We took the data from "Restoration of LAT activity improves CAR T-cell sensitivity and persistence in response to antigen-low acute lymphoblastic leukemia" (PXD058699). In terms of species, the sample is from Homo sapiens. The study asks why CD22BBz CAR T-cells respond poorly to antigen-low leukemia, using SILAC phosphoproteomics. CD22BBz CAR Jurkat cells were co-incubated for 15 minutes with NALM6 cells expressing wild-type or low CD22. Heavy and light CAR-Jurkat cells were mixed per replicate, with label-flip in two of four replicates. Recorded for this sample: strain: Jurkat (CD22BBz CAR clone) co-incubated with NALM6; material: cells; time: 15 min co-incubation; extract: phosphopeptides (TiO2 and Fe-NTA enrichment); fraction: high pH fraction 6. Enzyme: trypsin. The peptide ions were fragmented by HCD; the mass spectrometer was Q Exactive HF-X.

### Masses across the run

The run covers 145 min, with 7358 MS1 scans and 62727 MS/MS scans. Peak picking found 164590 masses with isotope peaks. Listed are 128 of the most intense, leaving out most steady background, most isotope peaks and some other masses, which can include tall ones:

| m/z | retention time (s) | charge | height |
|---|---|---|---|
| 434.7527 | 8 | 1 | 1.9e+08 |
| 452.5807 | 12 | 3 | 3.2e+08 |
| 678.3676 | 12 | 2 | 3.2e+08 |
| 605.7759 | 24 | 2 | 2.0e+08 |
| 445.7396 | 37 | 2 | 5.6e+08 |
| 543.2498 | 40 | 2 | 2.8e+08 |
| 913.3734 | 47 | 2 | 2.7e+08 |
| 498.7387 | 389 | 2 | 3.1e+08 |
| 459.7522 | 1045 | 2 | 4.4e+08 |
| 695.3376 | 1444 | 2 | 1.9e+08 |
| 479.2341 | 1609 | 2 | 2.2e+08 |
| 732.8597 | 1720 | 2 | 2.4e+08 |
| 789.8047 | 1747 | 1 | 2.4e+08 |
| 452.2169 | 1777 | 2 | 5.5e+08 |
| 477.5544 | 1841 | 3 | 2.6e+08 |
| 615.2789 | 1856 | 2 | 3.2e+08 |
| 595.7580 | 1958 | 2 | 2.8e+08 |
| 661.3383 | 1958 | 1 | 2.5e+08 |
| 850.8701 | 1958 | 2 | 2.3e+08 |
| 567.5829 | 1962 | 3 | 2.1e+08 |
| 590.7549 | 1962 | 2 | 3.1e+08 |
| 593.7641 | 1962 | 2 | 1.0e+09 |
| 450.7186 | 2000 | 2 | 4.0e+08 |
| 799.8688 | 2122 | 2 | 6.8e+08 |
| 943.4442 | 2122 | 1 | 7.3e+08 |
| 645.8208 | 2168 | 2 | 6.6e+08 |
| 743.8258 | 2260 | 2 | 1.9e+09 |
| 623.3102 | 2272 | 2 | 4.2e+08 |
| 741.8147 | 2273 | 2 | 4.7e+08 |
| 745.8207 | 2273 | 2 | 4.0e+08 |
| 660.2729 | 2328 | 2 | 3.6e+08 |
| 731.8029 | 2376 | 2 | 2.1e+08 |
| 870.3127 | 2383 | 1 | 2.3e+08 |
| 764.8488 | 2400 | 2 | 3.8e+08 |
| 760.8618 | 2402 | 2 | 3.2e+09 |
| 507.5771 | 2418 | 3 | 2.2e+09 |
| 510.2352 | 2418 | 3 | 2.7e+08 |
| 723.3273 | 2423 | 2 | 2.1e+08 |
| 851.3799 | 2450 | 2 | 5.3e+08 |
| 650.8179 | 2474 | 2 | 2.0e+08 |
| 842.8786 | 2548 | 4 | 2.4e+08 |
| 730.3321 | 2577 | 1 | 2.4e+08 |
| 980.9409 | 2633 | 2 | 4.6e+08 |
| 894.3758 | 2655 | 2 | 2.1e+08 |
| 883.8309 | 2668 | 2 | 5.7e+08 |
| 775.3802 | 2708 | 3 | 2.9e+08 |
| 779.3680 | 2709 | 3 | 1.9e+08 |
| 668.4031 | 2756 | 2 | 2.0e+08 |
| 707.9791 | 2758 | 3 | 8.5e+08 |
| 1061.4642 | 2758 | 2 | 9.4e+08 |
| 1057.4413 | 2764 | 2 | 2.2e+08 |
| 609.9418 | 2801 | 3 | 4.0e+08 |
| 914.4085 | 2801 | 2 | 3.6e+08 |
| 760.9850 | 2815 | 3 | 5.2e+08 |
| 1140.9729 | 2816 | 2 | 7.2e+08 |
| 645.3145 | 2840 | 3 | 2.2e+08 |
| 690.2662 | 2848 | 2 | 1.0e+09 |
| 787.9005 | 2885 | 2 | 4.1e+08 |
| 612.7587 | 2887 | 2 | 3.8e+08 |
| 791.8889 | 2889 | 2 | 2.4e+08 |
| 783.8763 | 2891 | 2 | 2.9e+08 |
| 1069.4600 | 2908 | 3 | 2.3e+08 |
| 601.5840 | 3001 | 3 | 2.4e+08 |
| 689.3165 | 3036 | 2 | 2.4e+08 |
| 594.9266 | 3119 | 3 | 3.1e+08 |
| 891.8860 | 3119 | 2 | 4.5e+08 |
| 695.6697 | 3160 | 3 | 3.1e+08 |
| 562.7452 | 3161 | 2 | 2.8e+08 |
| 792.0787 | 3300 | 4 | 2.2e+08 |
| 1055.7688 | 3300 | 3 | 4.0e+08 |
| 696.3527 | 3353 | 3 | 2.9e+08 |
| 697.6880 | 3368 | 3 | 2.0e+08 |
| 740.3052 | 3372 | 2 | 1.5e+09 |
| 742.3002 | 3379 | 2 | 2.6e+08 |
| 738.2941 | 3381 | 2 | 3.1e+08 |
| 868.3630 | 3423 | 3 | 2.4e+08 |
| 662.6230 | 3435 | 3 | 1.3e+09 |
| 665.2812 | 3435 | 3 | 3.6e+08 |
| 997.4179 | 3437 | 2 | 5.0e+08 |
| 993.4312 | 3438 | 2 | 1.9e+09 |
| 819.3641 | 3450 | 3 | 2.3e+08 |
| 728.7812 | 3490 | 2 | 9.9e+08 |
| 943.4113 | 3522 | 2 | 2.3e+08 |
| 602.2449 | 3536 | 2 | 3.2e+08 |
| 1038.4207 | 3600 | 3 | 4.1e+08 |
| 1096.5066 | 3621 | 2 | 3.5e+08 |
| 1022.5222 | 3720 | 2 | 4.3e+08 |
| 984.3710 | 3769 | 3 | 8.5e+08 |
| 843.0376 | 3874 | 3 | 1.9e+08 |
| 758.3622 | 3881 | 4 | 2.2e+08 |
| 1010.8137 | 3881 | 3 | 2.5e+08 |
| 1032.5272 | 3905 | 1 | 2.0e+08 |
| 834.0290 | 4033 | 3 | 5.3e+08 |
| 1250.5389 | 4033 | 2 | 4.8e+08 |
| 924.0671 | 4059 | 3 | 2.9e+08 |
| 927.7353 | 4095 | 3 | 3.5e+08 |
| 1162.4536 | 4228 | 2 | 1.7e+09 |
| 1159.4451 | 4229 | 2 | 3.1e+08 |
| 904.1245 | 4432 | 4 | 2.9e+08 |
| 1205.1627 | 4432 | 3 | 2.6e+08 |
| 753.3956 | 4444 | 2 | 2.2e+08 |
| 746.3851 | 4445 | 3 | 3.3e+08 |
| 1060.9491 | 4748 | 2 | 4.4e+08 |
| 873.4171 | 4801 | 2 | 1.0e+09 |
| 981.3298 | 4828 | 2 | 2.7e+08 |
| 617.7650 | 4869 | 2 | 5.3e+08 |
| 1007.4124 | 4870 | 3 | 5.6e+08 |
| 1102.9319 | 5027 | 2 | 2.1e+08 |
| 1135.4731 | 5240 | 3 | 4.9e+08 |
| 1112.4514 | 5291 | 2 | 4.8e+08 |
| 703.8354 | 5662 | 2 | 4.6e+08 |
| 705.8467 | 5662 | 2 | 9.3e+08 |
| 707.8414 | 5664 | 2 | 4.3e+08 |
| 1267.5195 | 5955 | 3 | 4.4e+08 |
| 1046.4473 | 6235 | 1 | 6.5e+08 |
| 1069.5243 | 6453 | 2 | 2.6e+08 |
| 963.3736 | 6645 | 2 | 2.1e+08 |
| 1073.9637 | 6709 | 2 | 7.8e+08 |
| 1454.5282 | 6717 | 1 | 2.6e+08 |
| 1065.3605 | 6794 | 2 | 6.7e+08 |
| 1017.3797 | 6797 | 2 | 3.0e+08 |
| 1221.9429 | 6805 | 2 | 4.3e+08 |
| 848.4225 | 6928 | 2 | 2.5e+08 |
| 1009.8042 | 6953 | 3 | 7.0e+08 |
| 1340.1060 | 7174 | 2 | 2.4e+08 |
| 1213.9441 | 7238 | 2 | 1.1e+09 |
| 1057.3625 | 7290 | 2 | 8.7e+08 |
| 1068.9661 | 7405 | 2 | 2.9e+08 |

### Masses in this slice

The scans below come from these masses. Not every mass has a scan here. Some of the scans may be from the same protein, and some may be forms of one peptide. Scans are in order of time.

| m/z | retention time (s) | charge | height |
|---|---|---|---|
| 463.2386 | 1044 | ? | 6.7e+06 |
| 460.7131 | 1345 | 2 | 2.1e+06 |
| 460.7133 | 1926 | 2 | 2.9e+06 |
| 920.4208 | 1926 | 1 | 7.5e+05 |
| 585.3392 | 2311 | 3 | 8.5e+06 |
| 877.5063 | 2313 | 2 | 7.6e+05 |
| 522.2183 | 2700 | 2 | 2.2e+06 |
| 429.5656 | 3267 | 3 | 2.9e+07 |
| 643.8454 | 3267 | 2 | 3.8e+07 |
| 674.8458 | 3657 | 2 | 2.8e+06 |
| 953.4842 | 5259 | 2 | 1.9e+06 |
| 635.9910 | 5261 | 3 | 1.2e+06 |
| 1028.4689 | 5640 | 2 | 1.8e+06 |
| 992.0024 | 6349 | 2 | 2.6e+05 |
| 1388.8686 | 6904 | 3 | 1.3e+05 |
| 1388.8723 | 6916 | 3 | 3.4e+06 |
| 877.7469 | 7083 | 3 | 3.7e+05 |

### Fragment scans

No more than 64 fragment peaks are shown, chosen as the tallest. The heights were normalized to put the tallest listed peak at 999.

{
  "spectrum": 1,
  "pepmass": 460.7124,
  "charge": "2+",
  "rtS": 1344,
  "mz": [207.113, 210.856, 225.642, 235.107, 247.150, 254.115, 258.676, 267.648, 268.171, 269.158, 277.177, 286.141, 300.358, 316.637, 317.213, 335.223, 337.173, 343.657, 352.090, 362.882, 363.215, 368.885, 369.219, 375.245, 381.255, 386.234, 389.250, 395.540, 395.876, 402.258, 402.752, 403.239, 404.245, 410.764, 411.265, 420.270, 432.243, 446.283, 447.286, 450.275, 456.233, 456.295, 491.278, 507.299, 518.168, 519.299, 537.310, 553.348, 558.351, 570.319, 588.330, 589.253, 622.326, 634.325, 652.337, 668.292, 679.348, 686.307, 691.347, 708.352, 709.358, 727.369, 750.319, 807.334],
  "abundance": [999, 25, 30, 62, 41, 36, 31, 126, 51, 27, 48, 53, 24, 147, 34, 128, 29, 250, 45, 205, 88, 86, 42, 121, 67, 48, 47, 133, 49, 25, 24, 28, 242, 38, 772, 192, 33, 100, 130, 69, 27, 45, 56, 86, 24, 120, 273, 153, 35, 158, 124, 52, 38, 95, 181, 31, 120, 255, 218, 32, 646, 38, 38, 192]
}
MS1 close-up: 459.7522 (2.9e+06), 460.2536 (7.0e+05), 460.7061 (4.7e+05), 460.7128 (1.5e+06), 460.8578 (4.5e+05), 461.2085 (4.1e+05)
Suggested sequence: LGDSS[Phospho]LSR[Label:13C(6)] - 85% or LGDS[Phospho]SLSR[Label:13C(6)] - 15%
Annotation (first sequence):
268.171: y2
381.255: y3
750.319: y6
807.334: y7
286.141: b3
450.275: y4-H3PO4
225.642: y4-H3PO4 2+
537.310: y5-H3PO4
269.158: y5-H3PO4 2+
652.337: y6-H3PO4
709.358: y7-H3PO4

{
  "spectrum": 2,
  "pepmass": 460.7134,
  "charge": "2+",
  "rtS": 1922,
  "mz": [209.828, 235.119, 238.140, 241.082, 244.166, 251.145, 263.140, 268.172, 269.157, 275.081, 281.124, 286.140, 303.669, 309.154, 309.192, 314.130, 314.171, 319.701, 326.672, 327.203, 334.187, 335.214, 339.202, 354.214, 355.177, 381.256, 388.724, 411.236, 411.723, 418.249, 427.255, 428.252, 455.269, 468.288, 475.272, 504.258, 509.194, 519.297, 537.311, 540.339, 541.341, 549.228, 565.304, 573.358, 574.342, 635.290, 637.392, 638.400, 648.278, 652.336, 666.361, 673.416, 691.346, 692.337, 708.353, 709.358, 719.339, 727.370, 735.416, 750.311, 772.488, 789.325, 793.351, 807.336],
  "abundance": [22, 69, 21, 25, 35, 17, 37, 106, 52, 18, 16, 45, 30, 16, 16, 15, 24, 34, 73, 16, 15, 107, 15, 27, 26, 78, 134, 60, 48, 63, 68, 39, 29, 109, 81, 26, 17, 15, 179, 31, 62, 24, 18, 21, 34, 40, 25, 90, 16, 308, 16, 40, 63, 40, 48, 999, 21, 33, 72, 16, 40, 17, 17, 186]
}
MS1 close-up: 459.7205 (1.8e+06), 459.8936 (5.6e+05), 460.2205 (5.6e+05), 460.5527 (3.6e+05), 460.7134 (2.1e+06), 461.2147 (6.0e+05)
The same precursor as scan 1, but 10 min later. A modification may sit on another residue here, which would move the fragments between the two sites. The peaks in common include scan 1's b3, y2, y3, y6 and y7.
Suggested sequence: LGDS[Phospho]SLSR[Label:13C(6)] - 98%
Annotation:
268.172: y2
381.256: y3
468.288: y4
635.290: y5
750.311: y6
807.336: y7
286.140: b3
251.145: y2-NH3
537.311: y5-H3PO4
269.157: y5-H3PO4 2+
652.336: y6-H3PO4
326.672: y6-H3PO4 2+
709.358: y7-H3PO4
789.325: y7-H2O
411.723: prec-H3PO4 2+

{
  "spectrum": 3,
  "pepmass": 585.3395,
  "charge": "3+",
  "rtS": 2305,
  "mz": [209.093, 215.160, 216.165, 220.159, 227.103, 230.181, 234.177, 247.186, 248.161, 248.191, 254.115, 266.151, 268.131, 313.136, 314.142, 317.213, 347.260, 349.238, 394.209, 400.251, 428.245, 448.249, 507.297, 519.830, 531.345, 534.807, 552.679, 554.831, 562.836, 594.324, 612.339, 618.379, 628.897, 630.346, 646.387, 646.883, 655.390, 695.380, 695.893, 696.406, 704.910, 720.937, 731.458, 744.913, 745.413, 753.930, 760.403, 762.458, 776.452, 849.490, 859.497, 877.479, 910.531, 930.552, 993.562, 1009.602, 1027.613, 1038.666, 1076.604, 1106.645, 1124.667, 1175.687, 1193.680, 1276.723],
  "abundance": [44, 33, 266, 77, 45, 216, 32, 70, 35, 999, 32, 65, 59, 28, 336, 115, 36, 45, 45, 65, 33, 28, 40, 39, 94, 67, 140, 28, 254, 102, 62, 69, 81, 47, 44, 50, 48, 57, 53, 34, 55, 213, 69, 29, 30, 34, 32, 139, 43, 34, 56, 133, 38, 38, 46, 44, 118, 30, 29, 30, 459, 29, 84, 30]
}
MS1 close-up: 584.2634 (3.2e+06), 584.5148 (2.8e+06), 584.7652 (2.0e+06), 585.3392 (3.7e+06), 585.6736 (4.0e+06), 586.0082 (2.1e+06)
Suggested sequence: K[Label:2H(4)]T[Phospho]PSK[Label:2H(4)]PPAQLSPSVPK[Label:2H(4)] - 99%
Annotation:
248.191: y2
347.260: y3
531.345: y5
618.379: y6
731.458: y7
930.552: y9
1027.613: y10
1124.667: y11
562.836: y11 2+
628.897: y12 2+
720.937: y14 2+
314.142: b2
630.346: b5
448.249: b8 2+
612.339: b11 2+
230.181: y2-H2O
1009.602: y10-H2O
1106.645: y11-H2O
762.458: y15-H3PO4 2+
216.165: b2-H3PO4
400.251: b4-H3PO4
877.479: b8-H2O
1038.666: b10-H3PO4
519.830: b10-H3PO4 2+
655.390: b13-H3PO4 2+
695.380: b13-H2O 2+
744.913: b14-H2O 2+
552.679: prec-H3PO4 3+
220.159: int SK[Label:2H(4)]
266.151: int PPA
317.213: int PSK[Label:2H(4)]
394.209: int PPAQ
507.297: int PPAQL
594.324: int PPAQLS
745.413: b14-H2O 2+ iso1

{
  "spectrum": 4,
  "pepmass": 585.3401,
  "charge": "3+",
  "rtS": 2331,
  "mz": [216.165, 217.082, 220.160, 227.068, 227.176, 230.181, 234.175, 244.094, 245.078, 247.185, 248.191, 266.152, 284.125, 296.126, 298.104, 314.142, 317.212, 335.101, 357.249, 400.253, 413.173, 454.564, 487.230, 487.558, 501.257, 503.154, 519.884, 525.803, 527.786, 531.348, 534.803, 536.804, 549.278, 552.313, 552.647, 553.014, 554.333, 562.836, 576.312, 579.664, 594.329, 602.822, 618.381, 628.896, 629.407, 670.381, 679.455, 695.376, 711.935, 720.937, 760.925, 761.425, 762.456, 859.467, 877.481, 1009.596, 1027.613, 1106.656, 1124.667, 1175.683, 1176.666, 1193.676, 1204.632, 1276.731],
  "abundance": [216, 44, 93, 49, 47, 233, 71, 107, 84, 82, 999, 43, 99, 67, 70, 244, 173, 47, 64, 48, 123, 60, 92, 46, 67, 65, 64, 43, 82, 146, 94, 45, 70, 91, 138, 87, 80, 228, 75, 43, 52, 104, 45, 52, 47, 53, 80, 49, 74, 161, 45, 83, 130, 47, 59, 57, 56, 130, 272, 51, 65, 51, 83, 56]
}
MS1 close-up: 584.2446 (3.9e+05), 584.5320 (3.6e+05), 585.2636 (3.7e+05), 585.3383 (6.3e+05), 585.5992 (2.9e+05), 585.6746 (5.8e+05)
The same precursor as scan 3 and at about the same time. Recurring here: that scan's y2, y5, y6, y10, y11, y11 2+, y12 2+ and y14 2+.
Suggested sequence: K[Label:2H(4)]T[Phospho]PSK[Label:2H(4)]PPAQLSPSVPK[Label:2H(4)] - 70% or K[Label:2H(4)]TPS[Phospho]K[Label:2H(4)]PPAQLSPSVPK[Label:2H(4)] - 30%
Annotation (first sequence):
248.191: y2
531.348: y5
618.381: y6
1027.613: y10
1124.667: y11
562.836: y11 2+
628.896: y12 2+
720.937: y14 2+
314.142: b2
230.181: y2-H2O
1009.596: y10-H2O
1106.656: y11-H2O
711.935: y14-H2O 2+
762.456: y15-H3PO4 2+
216.165: b2-H3PO4
400.253: b4-H3PO4
877.481: b8-H2O
695.376: b13-H2O 2+
579.664: prec-NH3 3+
220.160: int SK[Label:2H(4)]
266.152: int PPA
317.212: int PSK[Label:2H(4)]
594.329: int PPAQLS

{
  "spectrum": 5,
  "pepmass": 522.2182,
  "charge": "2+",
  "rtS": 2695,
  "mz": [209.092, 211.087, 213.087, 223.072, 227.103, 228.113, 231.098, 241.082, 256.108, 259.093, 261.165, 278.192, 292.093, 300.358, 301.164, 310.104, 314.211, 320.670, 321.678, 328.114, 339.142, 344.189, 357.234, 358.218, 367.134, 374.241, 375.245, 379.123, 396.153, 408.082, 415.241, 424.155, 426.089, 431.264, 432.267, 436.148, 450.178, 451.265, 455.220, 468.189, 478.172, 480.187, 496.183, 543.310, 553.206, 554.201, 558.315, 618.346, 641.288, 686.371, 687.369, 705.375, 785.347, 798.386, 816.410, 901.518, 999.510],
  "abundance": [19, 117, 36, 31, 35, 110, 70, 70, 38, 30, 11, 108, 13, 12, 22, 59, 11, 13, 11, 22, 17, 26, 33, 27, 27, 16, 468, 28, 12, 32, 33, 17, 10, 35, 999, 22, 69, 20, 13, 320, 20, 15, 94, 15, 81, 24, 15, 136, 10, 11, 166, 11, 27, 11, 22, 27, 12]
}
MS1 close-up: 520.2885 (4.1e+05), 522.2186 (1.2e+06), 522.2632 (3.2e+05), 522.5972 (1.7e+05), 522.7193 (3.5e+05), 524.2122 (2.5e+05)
Suggested sequence: EES[Phospho]WGPPR[Label:13C(6)] - 99%
Annotation:
278.192: y2
375.245: y3
432.267: y4
618.346: y5
785.347: y6
259.093: b2
426.089: b3
261.165: y2-NH3
357.234: y3-H2O
358.218: y3-NH3
415.241: y4-NH3
301.164: y5-NH3 2+
687.369: y6-H3PO4
344.189: y6-H3PO4 2+
816.410: y7-H3PO4
241.082: b2-H2O
328.114: b3-H3PO4
408.082: b3-H2O
231.098: a2

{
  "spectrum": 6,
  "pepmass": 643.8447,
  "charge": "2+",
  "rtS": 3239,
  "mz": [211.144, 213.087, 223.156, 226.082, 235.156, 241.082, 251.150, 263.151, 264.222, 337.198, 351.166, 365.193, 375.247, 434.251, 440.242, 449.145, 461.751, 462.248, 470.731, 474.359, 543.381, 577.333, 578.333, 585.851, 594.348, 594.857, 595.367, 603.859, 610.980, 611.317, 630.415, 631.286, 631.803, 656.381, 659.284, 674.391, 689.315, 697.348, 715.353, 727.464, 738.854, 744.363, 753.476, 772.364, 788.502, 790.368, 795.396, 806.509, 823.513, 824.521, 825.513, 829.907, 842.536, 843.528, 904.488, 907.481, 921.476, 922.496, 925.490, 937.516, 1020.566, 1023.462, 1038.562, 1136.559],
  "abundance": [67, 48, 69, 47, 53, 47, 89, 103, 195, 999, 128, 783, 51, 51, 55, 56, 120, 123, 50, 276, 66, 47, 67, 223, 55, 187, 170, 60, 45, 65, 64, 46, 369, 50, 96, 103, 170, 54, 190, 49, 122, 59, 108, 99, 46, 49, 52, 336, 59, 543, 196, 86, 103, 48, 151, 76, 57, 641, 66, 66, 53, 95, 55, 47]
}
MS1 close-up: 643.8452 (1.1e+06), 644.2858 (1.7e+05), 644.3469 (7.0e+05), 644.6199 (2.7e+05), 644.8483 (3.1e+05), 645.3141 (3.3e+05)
Suggested sequence: GLGHPPSS[Phospho]PLLK[Label:2H(4)] - 80% or GLGHPPS[Phospho]SPLLK[Label:2H(4)] - 15%
Annotation (first sequence):
264.222: y2
474.359: y4
922.496: y8
461.751: y8 2+
365.193: b4
462.248: b5
1023.462: b10
1136.559: b11
543.381: y5-H3PO4
630.415: y6-H3PO4
727.464: y7-H3PO4
824.521: y8-H3PO4
904.488: y8-H2O
715.353: b8-H3PO4
925.490: b10-H3PO4
337.198: a4
434.251: a5
594.857: prec-H3PO4 2+
211.144: int PL
449.145: int PPSS[Phospho]
659.284: int PPSS[Phospho]PL

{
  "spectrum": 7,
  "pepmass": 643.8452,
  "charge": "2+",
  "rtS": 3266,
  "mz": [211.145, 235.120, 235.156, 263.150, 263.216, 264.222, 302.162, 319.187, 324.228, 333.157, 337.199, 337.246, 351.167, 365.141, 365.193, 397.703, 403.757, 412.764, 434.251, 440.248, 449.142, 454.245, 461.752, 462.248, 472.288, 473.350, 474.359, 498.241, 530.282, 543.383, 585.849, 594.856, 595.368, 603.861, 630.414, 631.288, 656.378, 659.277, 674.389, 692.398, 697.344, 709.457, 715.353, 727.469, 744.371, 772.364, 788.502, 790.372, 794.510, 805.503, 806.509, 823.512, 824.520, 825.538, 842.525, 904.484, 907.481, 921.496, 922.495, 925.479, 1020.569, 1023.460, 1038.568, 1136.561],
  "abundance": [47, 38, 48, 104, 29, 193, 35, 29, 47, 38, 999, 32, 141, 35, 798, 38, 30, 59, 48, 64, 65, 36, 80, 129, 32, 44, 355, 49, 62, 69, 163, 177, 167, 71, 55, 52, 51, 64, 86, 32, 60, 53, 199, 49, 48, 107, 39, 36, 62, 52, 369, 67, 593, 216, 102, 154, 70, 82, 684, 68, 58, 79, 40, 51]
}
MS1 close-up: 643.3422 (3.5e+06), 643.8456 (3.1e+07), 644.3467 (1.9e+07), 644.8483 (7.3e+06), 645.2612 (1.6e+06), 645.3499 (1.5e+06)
Suggested sequence: GLGHPPSS[Phospho]PLLK[Label:2H(4)] - 85% or GLGHPPS[Phospho]SPLLK[Label:2H(4)] - 10%
Annotation (first sequence):
264.222: y2
474.359: y4
922.495: y8
461.752: y8 2+
530.282: y9 2+
365.193: b4
462.248: b5
1023.460: b10
1136.561: b11
543.383: y5-H3PO4
630.414: y6-H3PO4
727.469: y7-H3PO4
824.520: y8-H3PO4
904.484: y8-H2O
412.764: y8-H3PO4 2+
715.353: b8-H3PO4
1038.568: b11-H3PO4
337.199: a4
434.251: a5
594.856: prec-H3PO4 2+
211.145: int PL
235.120: int HP
324.228: int PLL
449.142: int PPSS[Phospho]
659.277: int PPSS[Phospho]PL

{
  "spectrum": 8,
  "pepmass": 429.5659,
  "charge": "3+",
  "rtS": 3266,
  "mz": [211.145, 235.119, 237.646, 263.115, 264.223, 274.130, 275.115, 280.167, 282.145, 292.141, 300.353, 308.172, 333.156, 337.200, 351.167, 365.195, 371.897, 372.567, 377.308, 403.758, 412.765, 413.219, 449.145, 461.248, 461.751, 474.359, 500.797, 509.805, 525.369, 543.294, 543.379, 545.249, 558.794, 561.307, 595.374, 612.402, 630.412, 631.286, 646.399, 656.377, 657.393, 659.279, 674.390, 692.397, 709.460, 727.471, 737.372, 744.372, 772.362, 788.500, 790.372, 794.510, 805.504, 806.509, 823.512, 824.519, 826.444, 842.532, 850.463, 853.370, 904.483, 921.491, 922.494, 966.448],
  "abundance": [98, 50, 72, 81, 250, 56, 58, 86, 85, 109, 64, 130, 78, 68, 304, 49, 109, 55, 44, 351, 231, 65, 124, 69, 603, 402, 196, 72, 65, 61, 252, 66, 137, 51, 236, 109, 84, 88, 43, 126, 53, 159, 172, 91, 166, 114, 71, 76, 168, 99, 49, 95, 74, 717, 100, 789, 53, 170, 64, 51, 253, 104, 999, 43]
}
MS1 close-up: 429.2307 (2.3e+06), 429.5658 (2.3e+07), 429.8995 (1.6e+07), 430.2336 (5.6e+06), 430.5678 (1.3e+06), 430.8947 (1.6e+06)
Same neutral mass as scan 7, in a different charge state and at about the same time. The peaks in common include scan 7's b4, y2, y4, y8 and y8 2+.
Suggested sequence: GLGHPPSS[Phospho]PLLK[Label:2H(4)] - 85% or GLGHPPS[Phospho]SPLLK[Label:2H(4)] - 15%
Annotation (first sequence):
264.223: y2
377.308: y3
474.359: y4
413.219: y7 2+
922.494: y8
461.751: y8 2+
558.794: y10 2+
365.195: b4
543.379: y5-H3PO4
630.412: y6-H3PO4
727.471: y7-H3PO4
824.519: y8-H3PO4
904.483: y8-H2O
412.765: y8-H3PO4 2+
509.805: y10-H3PO4 2+
337.200: a4
211.145: int PL
235.119: int HP
282.145: int PPS
292.141: int GHP
308.172: int LGH
449.145: int PPSS[Phospho]
659.279: int PPSS[Phospho]PL

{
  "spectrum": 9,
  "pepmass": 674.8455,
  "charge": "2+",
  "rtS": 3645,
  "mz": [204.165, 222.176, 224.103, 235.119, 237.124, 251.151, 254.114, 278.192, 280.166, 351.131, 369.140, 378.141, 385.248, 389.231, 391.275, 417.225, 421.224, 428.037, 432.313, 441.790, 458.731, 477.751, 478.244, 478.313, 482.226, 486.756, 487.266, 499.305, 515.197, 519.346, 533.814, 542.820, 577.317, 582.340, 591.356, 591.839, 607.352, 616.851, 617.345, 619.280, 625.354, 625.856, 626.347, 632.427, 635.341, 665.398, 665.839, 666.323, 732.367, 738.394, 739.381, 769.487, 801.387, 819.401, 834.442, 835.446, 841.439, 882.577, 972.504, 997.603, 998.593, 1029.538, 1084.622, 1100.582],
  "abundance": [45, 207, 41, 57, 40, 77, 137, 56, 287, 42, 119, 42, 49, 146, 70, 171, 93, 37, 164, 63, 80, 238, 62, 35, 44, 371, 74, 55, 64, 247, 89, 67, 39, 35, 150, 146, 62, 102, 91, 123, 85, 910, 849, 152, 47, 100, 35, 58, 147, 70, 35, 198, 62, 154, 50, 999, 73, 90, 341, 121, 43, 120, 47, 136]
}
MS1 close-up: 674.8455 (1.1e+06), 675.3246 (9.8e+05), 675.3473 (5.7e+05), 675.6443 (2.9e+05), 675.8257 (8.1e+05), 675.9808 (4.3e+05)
Suggested sequence: S[Phospho]PSDLHISPLAK[Label:2H(4)] - 95% or SPS[Phospho]DLHISPLAK[Label:2H(4)] - 5%
Annotation (first sequence):
222.176: y2
432.313: y4
519.346: y5
632.427: y6
769.487: y7
385.248: y7 2+
882.577: y8
441.790: y8 2+
997.603: y9
499.305: y9 2+
542.820: y10 2+
204.165: y2-H2O
533.814: y10-H2O 2+
582.340: y11-H2O 2+
254.114: b3-H3PO4
369.140: b4-H3PO4
482.226: b5-H3PO4
619.280: b6-H3PO4
732.367: b7-H3PO4
819.401: b8-H3PO4
458.731: b9-H3PO4 2+
1029.538: b10-H3PO4
1100.582: b11-H3PO4
625.856: prec-H3PO4 2+
665.839: prec-H2O 2+
251.151: int LH

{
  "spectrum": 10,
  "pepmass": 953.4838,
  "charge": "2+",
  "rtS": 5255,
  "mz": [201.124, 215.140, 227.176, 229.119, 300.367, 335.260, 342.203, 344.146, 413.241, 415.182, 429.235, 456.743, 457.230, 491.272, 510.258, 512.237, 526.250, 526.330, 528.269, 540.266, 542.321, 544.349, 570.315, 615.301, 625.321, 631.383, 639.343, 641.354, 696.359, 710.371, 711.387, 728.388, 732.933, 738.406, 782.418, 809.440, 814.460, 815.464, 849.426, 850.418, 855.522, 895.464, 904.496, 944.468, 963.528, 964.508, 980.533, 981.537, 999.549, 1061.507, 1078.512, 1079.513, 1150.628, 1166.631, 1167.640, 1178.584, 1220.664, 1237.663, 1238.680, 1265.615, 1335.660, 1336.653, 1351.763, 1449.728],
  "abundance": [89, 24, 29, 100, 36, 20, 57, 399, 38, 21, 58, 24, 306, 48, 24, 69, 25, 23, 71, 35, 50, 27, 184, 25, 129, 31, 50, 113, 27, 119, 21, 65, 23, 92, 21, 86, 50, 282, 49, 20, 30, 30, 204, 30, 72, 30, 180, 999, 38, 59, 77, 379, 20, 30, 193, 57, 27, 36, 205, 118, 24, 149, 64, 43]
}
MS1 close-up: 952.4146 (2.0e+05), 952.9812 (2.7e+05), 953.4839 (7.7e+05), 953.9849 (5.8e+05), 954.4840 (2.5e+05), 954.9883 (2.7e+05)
Suggested sequence: DLDLLASVPS[Phospho]PSSSGSR[Label:13C(6)]K[Label:2H(4)] - 98%
Annotation:
544.349: y5
631.383: y6
815.464: y8
1079.513: y10
540.266: y10 2+
1178.584: y11
1265.615: y12
1336.653: y13
1449.728: y14
229.119: b2
344.146: b3
457.230: b4
570.315: b5
641.354: b6
728.388: b7
526.330: y5-H2O
981.537: y10-H3PO4
1061.507: y10-H2O
491.272: y10-H3PO4 2+
1167.640: y12-H3PO4
1238.680: y13-H3PO4
1351.763: y14-H3PO4
732.933: y15-H3PO4 2+
710.371: b7-H2O
809.440: b8-H2O
201.124: a2
429.235: a4
542.321: a5
904.496: prec-H3PO4 2+
227.176: int LL
342.203: int LDL
413.241: int DLLA

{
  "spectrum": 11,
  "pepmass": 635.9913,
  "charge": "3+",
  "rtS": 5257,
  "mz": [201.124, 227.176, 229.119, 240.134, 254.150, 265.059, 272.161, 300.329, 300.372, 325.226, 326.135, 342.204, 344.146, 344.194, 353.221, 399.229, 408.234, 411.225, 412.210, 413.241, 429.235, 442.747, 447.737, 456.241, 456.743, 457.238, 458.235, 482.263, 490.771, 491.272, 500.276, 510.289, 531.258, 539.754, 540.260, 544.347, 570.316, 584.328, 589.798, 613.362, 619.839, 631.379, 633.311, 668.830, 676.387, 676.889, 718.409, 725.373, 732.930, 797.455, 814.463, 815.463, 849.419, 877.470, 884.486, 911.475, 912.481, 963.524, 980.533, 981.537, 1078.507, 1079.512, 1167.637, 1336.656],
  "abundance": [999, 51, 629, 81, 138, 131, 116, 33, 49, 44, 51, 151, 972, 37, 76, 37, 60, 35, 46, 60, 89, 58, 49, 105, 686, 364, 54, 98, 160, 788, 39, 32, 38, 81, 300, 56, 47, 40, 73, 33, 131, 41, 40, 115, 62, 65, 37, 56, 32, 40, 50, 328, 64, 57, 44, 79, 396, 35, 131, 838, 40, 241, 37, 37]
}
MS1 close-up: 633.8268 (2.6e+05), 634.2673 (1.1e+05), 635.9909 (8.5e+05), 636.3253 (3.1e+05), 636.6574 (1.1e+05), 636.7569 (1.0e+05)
The same neutral mass as scan 10, at another charge and at about the same time. Shared peaks include that scan's b3, b5, y5, y6, y8, y10, y10 2+ and y13.
Suggested sequence: DLDLLASVPS[Phospho]PSSSGSR[Label:13C(6)]K[Label:2H(4)] - 99%
Annotation:
544.347: y5
631.379: y6
718.409: y7
815.463: y8
408.234: y8 2+
1079.512: y10
540.260: y10 2+
589.798: y11 2+
633.311: y12 2+
1336.656: y13
668.830: y13 2+
725.373: y14 2+
229.119: b2
344.146: b3
570.316: b5
613.362: y6-H2O
797.455: y8-H2O
399.229: y8-H2O 2+
884.486: y9-H3PO4
442.747: y9-H3PO4 2+
981.537: y10-H3PO4
491.272: y10-H3PO4 2+
531.258: y10-H2O 2+
1167.637: y12-H3PO4
584.328: y12-H3PO4 2+
619.839: y13-H3PO4 2+
676.387: y14-H3PO4 2+
732.930: y15-H3PO4 2+
326.135: b3-H2O
201.124: a2
227.176: int LL
254.150: int LAS-H2O
265.059: int PS[Phospho]
272.161: int LAS
342.204: int LDL
413.241: int DLLA
676.889: y14-H3PO4 2+ iso1

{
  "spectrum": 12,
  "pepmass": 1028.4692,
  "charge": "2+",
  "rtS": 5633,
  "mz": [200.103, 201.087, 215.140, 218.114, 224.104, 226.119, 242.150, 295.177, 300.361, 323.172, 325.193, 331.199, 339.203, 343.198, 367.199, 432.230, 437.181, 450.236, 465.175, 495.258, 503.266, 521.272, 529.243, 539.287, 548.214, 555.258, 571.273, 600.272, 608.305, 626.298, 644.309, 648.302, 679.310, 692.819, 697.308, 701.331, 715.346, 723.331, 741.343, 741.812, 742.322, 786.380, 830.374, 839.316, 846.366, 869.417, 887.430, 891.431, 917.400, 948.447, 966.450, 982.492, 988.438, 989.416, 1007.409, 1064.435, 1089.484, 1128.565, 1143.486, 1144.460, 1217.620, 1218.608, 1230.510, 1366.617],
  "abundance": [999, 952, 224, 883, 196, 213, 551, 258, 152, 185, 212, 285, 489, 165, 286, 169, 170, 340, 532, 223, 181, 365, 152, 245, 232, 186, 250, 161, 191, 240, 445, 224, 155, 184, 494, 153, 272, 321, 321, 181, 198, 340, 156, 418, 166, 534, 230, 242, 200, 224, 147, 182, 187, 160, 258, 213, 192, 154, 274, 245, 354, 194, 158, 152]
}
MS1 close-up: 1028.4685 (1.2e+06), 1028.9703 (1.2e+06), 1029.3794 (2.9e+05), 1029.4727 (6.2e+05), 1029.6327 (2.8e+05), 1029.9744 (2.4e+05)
Suggested sequence: TS[Phospho]PVTASDPAGPSYAAATLQA - 85%
Annotation:
218.114: y2
331.199: y3
1217.620: y13
465.175: b4
839.316: b8
1007.409: b10
1064.435: b11
200.103: y2-H2O
201.087: y2-NH3
367.199: b4-H3PO4
548.214: b5-H2O
539.287: b6-H3PO4
741.343: b8-H3PO4
966.450: b11-H3PO4
1143.486: b12-H2O
1230.510: b13-H2O
437.181: a4
226.119: int PAG
323.172: int PAGP
343.198: int TLQ
571.273: int PVTASD

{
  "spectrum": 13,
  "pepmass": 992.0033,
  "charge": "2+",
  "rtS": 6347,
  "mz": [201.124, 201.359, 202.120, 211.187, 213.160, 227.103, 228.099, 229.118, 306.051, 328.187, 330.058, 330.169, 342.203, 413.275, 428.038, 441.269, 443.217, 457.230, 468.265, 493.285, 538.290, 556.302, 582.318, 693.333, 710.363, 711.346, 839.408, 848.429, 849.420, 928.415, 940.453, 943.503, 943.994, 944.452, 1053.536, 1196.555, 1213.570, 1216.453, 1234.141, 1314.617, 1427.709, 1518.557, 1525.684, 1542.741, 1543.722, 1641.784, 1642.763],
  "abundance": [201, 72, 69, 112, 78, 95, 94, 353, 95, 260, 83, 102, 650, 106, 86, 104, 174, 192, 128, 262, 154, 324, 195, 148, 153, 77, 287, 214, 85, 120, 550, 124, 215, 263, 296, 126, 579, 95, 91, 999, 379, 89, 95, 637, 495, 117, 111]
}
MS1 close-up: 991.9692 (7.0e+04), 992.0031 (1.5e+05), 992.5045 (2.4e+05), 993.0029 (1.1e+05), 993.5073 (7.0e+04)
Suggested sequence: LDIVDLTC[Carbamidomethyl]LTEQNSTEK[Label:2H(4)] - 99%
Annotation:
468.265: y4
710.363: y6
839.408: y7
940.453: y8
1053.536: y9
1213.570: y10
1314.617: y11
1427.709: y12
1542.741: y13
1641.784: y14
229.118: b2
342.203: b3
441.269: b4
556.302: b5
693.333: y6-NH3
1196.555: y10-NH3
1525.684: y13-NH3
538.290: b5-H2O
201.124: a2
413.275: a4
213.160: int IV
328.187: int DIV
330.169: int DLT
443.217: int DIVD

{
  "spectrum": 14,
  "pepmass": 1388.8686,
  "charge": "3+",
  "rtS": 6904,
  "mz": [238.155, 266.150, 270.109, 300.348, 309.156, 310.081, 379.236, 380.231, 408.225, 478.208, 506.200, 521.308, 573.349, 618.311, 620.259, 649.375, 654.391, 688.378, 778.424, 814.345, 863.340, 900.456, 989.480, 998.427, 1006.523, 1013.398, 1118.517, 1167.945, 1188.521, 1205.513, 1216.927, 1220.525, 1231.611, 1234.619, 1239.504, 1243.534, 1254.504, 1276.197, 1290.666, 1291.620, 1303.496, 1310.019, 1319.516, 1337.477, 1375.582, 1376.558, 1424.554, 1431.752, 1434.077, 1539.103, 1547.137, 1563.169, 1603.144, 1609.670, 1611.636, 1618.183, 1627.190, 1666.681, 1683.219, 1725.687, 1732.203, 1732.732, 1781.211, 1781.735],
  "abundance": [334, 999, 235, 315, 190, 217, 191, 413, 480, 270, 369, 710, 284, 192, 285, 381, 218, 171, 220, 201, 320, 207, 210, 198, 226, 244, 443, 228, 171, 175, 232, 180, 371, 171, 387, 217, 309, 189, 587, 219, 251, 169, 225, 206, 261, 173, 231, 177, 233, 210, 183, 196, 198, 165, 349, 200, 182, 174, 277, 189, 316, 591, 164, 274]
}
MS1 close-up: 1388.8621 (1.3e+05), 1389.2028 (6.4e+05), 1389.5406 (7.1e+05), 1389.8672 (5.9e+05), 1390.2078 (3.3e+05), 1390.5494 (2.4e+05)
Suggested sequence: AAS[Phospho]PVLQEDIDIEGVQS[Phospho]EGQDNGAEDS[Phospho]GDT[Phospho]EDELRR - 85%
Annotation:
573.349: y4
688.378: y5
998.427: y7
1337.477: y10
310.081: b3
506.200: b5
900.456: y7-H3PO4
1239.504: y10-H3PO4
620.259: y10-H3PO4 2+
1611.636: y14-H3PO4
1725.687: y15-H3PO4
863.340: y15-H3PO4 2+
1013.398: y18-H3PO4 2+
1303.496: y23-H3PO4 2+
1424.554: y25-H3PO4 2+
1781.211: y31-H3PO4 2+
309.156: b4-H3PO4
408.225: b5-H3PO4
521.308: b6-H3PO4
649.375: b7-H3PO4
778.424: b8-H3PO4
1006.523: b10-H3PO4
1234.619: b12-H3PO4
478.208: a5

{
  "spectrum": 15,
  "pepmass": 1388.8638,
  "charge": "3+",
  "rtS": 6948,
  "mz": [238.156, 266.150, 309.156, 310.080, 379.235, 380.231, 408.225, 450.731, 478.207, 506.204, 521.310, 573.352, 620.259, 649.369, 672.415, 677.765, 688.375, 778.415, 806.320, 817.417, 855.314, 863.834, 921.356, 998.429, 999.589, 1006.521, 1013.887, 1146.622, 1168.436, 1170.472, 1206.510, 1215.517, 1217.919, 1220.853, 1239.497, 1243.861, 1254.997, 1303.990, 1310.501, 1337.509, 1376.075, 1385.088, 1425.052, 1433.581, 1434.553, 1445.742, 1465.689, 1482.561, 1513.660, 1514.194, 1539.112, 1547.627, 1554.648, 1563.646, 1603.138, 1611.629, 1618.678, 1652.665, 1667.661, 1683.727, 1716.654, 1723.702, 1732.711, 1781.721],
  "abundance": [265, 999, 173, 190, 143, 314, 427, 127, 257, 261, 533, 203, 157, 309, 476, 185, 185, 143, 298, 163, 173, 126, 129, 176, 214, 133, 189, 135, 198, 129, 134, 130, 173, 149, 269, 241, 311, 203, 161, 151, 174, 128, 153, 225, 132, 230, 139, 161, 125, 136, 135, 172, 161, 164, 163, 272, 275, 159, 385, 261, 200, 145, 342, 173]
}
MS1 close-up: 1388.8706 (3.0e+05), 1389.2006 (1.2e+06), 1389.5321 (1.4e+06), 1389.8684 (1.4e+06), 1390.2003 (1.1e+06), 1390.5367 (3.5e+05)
Same precursor as scan 14. Recurring here: that scan's b3, b5, y4, y5 and y7.
Suggested sequence: AAS[Phospho]PVLQEDIDIEGVQS[Phospho]EGQDNGAEDS[Phospho]GDT[Phospho]EDELRR - 85%
Annotation:
573.352: y4
688.375: y5
817.417: y6
998.429: y7
1170.472: y9
855.314: y14 2+
310.080: b3
506.204: b5
450.731: y7-H3PO4 2+
1239.497: y10-H3PO4
620.259: y10-H3PO4 2+
677.765: y11-H3PO4 2+
1611.629: y14-H3PO4
806.320: y14-H3PO4 2+
309.156: b4-H3PO4
408.225: b5-H3PO4
521.310: b6-H3PO4
649.369: b7-H3PO4
778.415: b8-H3PO4
1006.521: b10-H3PO4
478.207: a5

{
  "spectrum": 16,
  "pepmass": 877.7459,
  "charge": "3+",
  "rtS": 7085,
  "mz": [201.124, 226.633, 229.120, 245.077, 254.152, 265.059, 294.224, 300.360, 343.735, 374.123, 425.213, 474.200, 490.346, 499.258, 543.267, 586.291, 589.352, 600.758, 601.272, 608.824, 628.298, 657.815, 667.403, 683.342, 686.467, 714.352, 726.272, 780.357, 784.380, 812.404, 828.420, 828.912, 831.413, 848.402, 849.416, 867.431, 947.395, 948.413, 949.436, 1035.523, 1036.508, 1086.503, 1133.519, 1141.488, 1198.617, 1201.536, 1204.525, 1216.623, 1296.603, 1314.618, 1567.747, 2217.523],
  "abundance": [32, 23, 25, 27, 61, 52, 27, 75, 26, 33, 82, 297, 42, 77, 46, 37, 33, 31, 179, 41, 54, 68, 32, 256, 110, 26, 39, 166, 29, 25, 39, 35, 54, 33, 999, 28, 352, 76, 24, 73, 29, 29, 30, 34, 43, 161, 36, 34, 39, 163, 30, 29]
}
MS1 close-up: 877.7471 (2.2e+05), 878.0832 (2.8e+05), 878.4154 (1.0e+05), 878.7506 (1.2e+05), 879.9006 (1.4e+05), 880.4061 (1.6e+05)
Suggested sequence: T[Phospho]SNTLEK[Label:2H(4)]DLDLLASVPS[Phospho]PSSSGSR[Label:13C(6)] - 35% or TS[Phospho]NTLEK[Label:2H(4)]DLDLLASVPS[Phospho]PSSSGSR[Label:13C(6)] - 35% or TSNT[Phospho]LEK[Label:2H(4)]DLDLLASVPS[Phospho]PSSSGSR[Label:13C(6)] - 15%
Annotation (first sequence):
499.258: y5
586.291: y6
683.342: y7
947.395: y9
474.200: y9 2+
1204.525: y12
726.272: b6
1086.503: b9
1201.536: b10
601.272: b10 2+
1314.618: b11
657.815: b11 2+
714.352: b12 2+
849.416: y9-H3PO4
425.213: y9-H3PO4 2+
1035.523: y11-H3PO4
628.298: b6-H3PO4
1296.603: b11-H2O
608.824: b11-H3PO4 2+
1567.747: b14-H2O
784.380: b14-H2O 2+
201.124: int DL-CO
229.120: int DL
265.059: int PS[Phospho]

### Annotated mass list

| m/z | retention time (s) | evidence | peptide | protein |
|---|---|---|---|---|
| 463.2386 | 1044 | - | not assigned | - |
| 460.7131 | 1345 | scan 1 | LGDSS[Phospho]LSR[Label:13C(6)] (site uncertain) | EIF3A |
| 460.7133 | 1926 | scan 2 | LGDS[Phospho]SLSR[Label:13C(6)] | EIF3A |
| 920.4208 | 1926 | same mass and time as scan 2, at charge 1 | LGDS[Phospho]SLSR[Label:13C(6)] | EIF3A |
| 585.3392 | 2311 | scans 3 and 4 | K[Label:2H(4)]T[Phospho]PSK[Label:2H(4)]PPAQLSPSVPK[Label:2H(4)] | XRCC1 |
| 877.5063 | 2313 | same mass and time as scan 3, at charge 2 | K[Label:2H(4)]T[Phospho]PSK[Label:2H(4)]PPAQLSPSVPK[Label:2H(4)] | XRCC1 |
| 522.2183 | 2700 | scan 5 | EES[Phospho]WGPPR[Label:13C(6)] | EIF3A |
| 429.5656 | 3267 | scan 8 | GLGHPPSS[Phospho]PLLK[Label:2H(4)] (site uncertain) | WIZ |
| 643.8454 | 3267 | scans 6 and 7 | GLGHPPSS[Phospho]PLLK[Label:2H(4)] (site uncertain) | WIZ |
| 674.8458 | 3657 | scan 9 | S[Phospho]PSDLHISPLAK[Label:2H(4)] (site uncertain) | WIZ |
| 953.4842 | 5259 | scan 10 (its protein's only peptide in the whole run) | DLDLLASVPS[Phospho]PSSSGSR[Label:13C(6)]K[Label:2H(4)] | SMAP2 (rests on one peptide) |
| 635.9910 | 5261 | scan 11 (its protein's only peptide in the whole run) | DLDLLASVPS[Phospho]PSSSGSR[Label:13C(6)]K[Label:2H(4)] | SMAP2 (rests on one peptide) |
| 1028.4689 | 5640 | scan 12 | TS[Phospho]PVTASDPAGPSYAAATLQA | XRCC1 |
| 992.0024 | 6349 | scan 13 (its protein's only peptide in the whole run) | LDIVDLTC[Carbamidomethyl]LTEQNSTEK[Label:2H(4)] | STAP1 (rests on one peptide) |
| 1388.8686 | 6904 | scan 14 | AAS[Phospho]PVLQEDIDIEGVQS[Phospho]EGQDNGAEDS[Phospho]GDT[Phospho]EDELRR | XRCC1 |
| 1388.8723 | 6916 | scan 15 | AAS[Phospho]PVLQEDIDIEGVQS[Phospho]EGQDNGAEDS[Phospho]GDT[Phospho]EDELRR | XRCC1 |
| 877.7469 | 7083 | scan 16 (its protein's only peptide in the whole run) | T[Phospho]SNTLEK[Label:2H(4)]DLDLLASVPS[Phospho]PSSSGSR[Label:13C(6)] (site uncertain) | SMAP2 (rests on one peptide) |

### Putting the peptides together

- Scans 1, 2 and 5: 2 peptides of Eukaryotic translation initiation factor 3 subunit A (EIF3A, Q14152). These scans cover residues 878-885 and 1186-1193 of its 1382 residues.
- Scans 3, 4, 12, 14 and 15: 3 peptides of DNA repair protein XRCC1 (XRCC1, P18887). These scans cover residues 198-218, 256-271 and 459-494 of its 633 residues.
- Scans 6, 7, 8 and 9: 2 peptides of Protein Wiz (WIZ, O95785). These scans cover residues 976-987 and 1127-1138 of its 1651 residues.
- Scans 10, 11 and 16: 2 peptides of Stromal membrane-associated protein 2 (SMAP2, Q8WU79). These scans cover residues 203-227 of its 429 residues.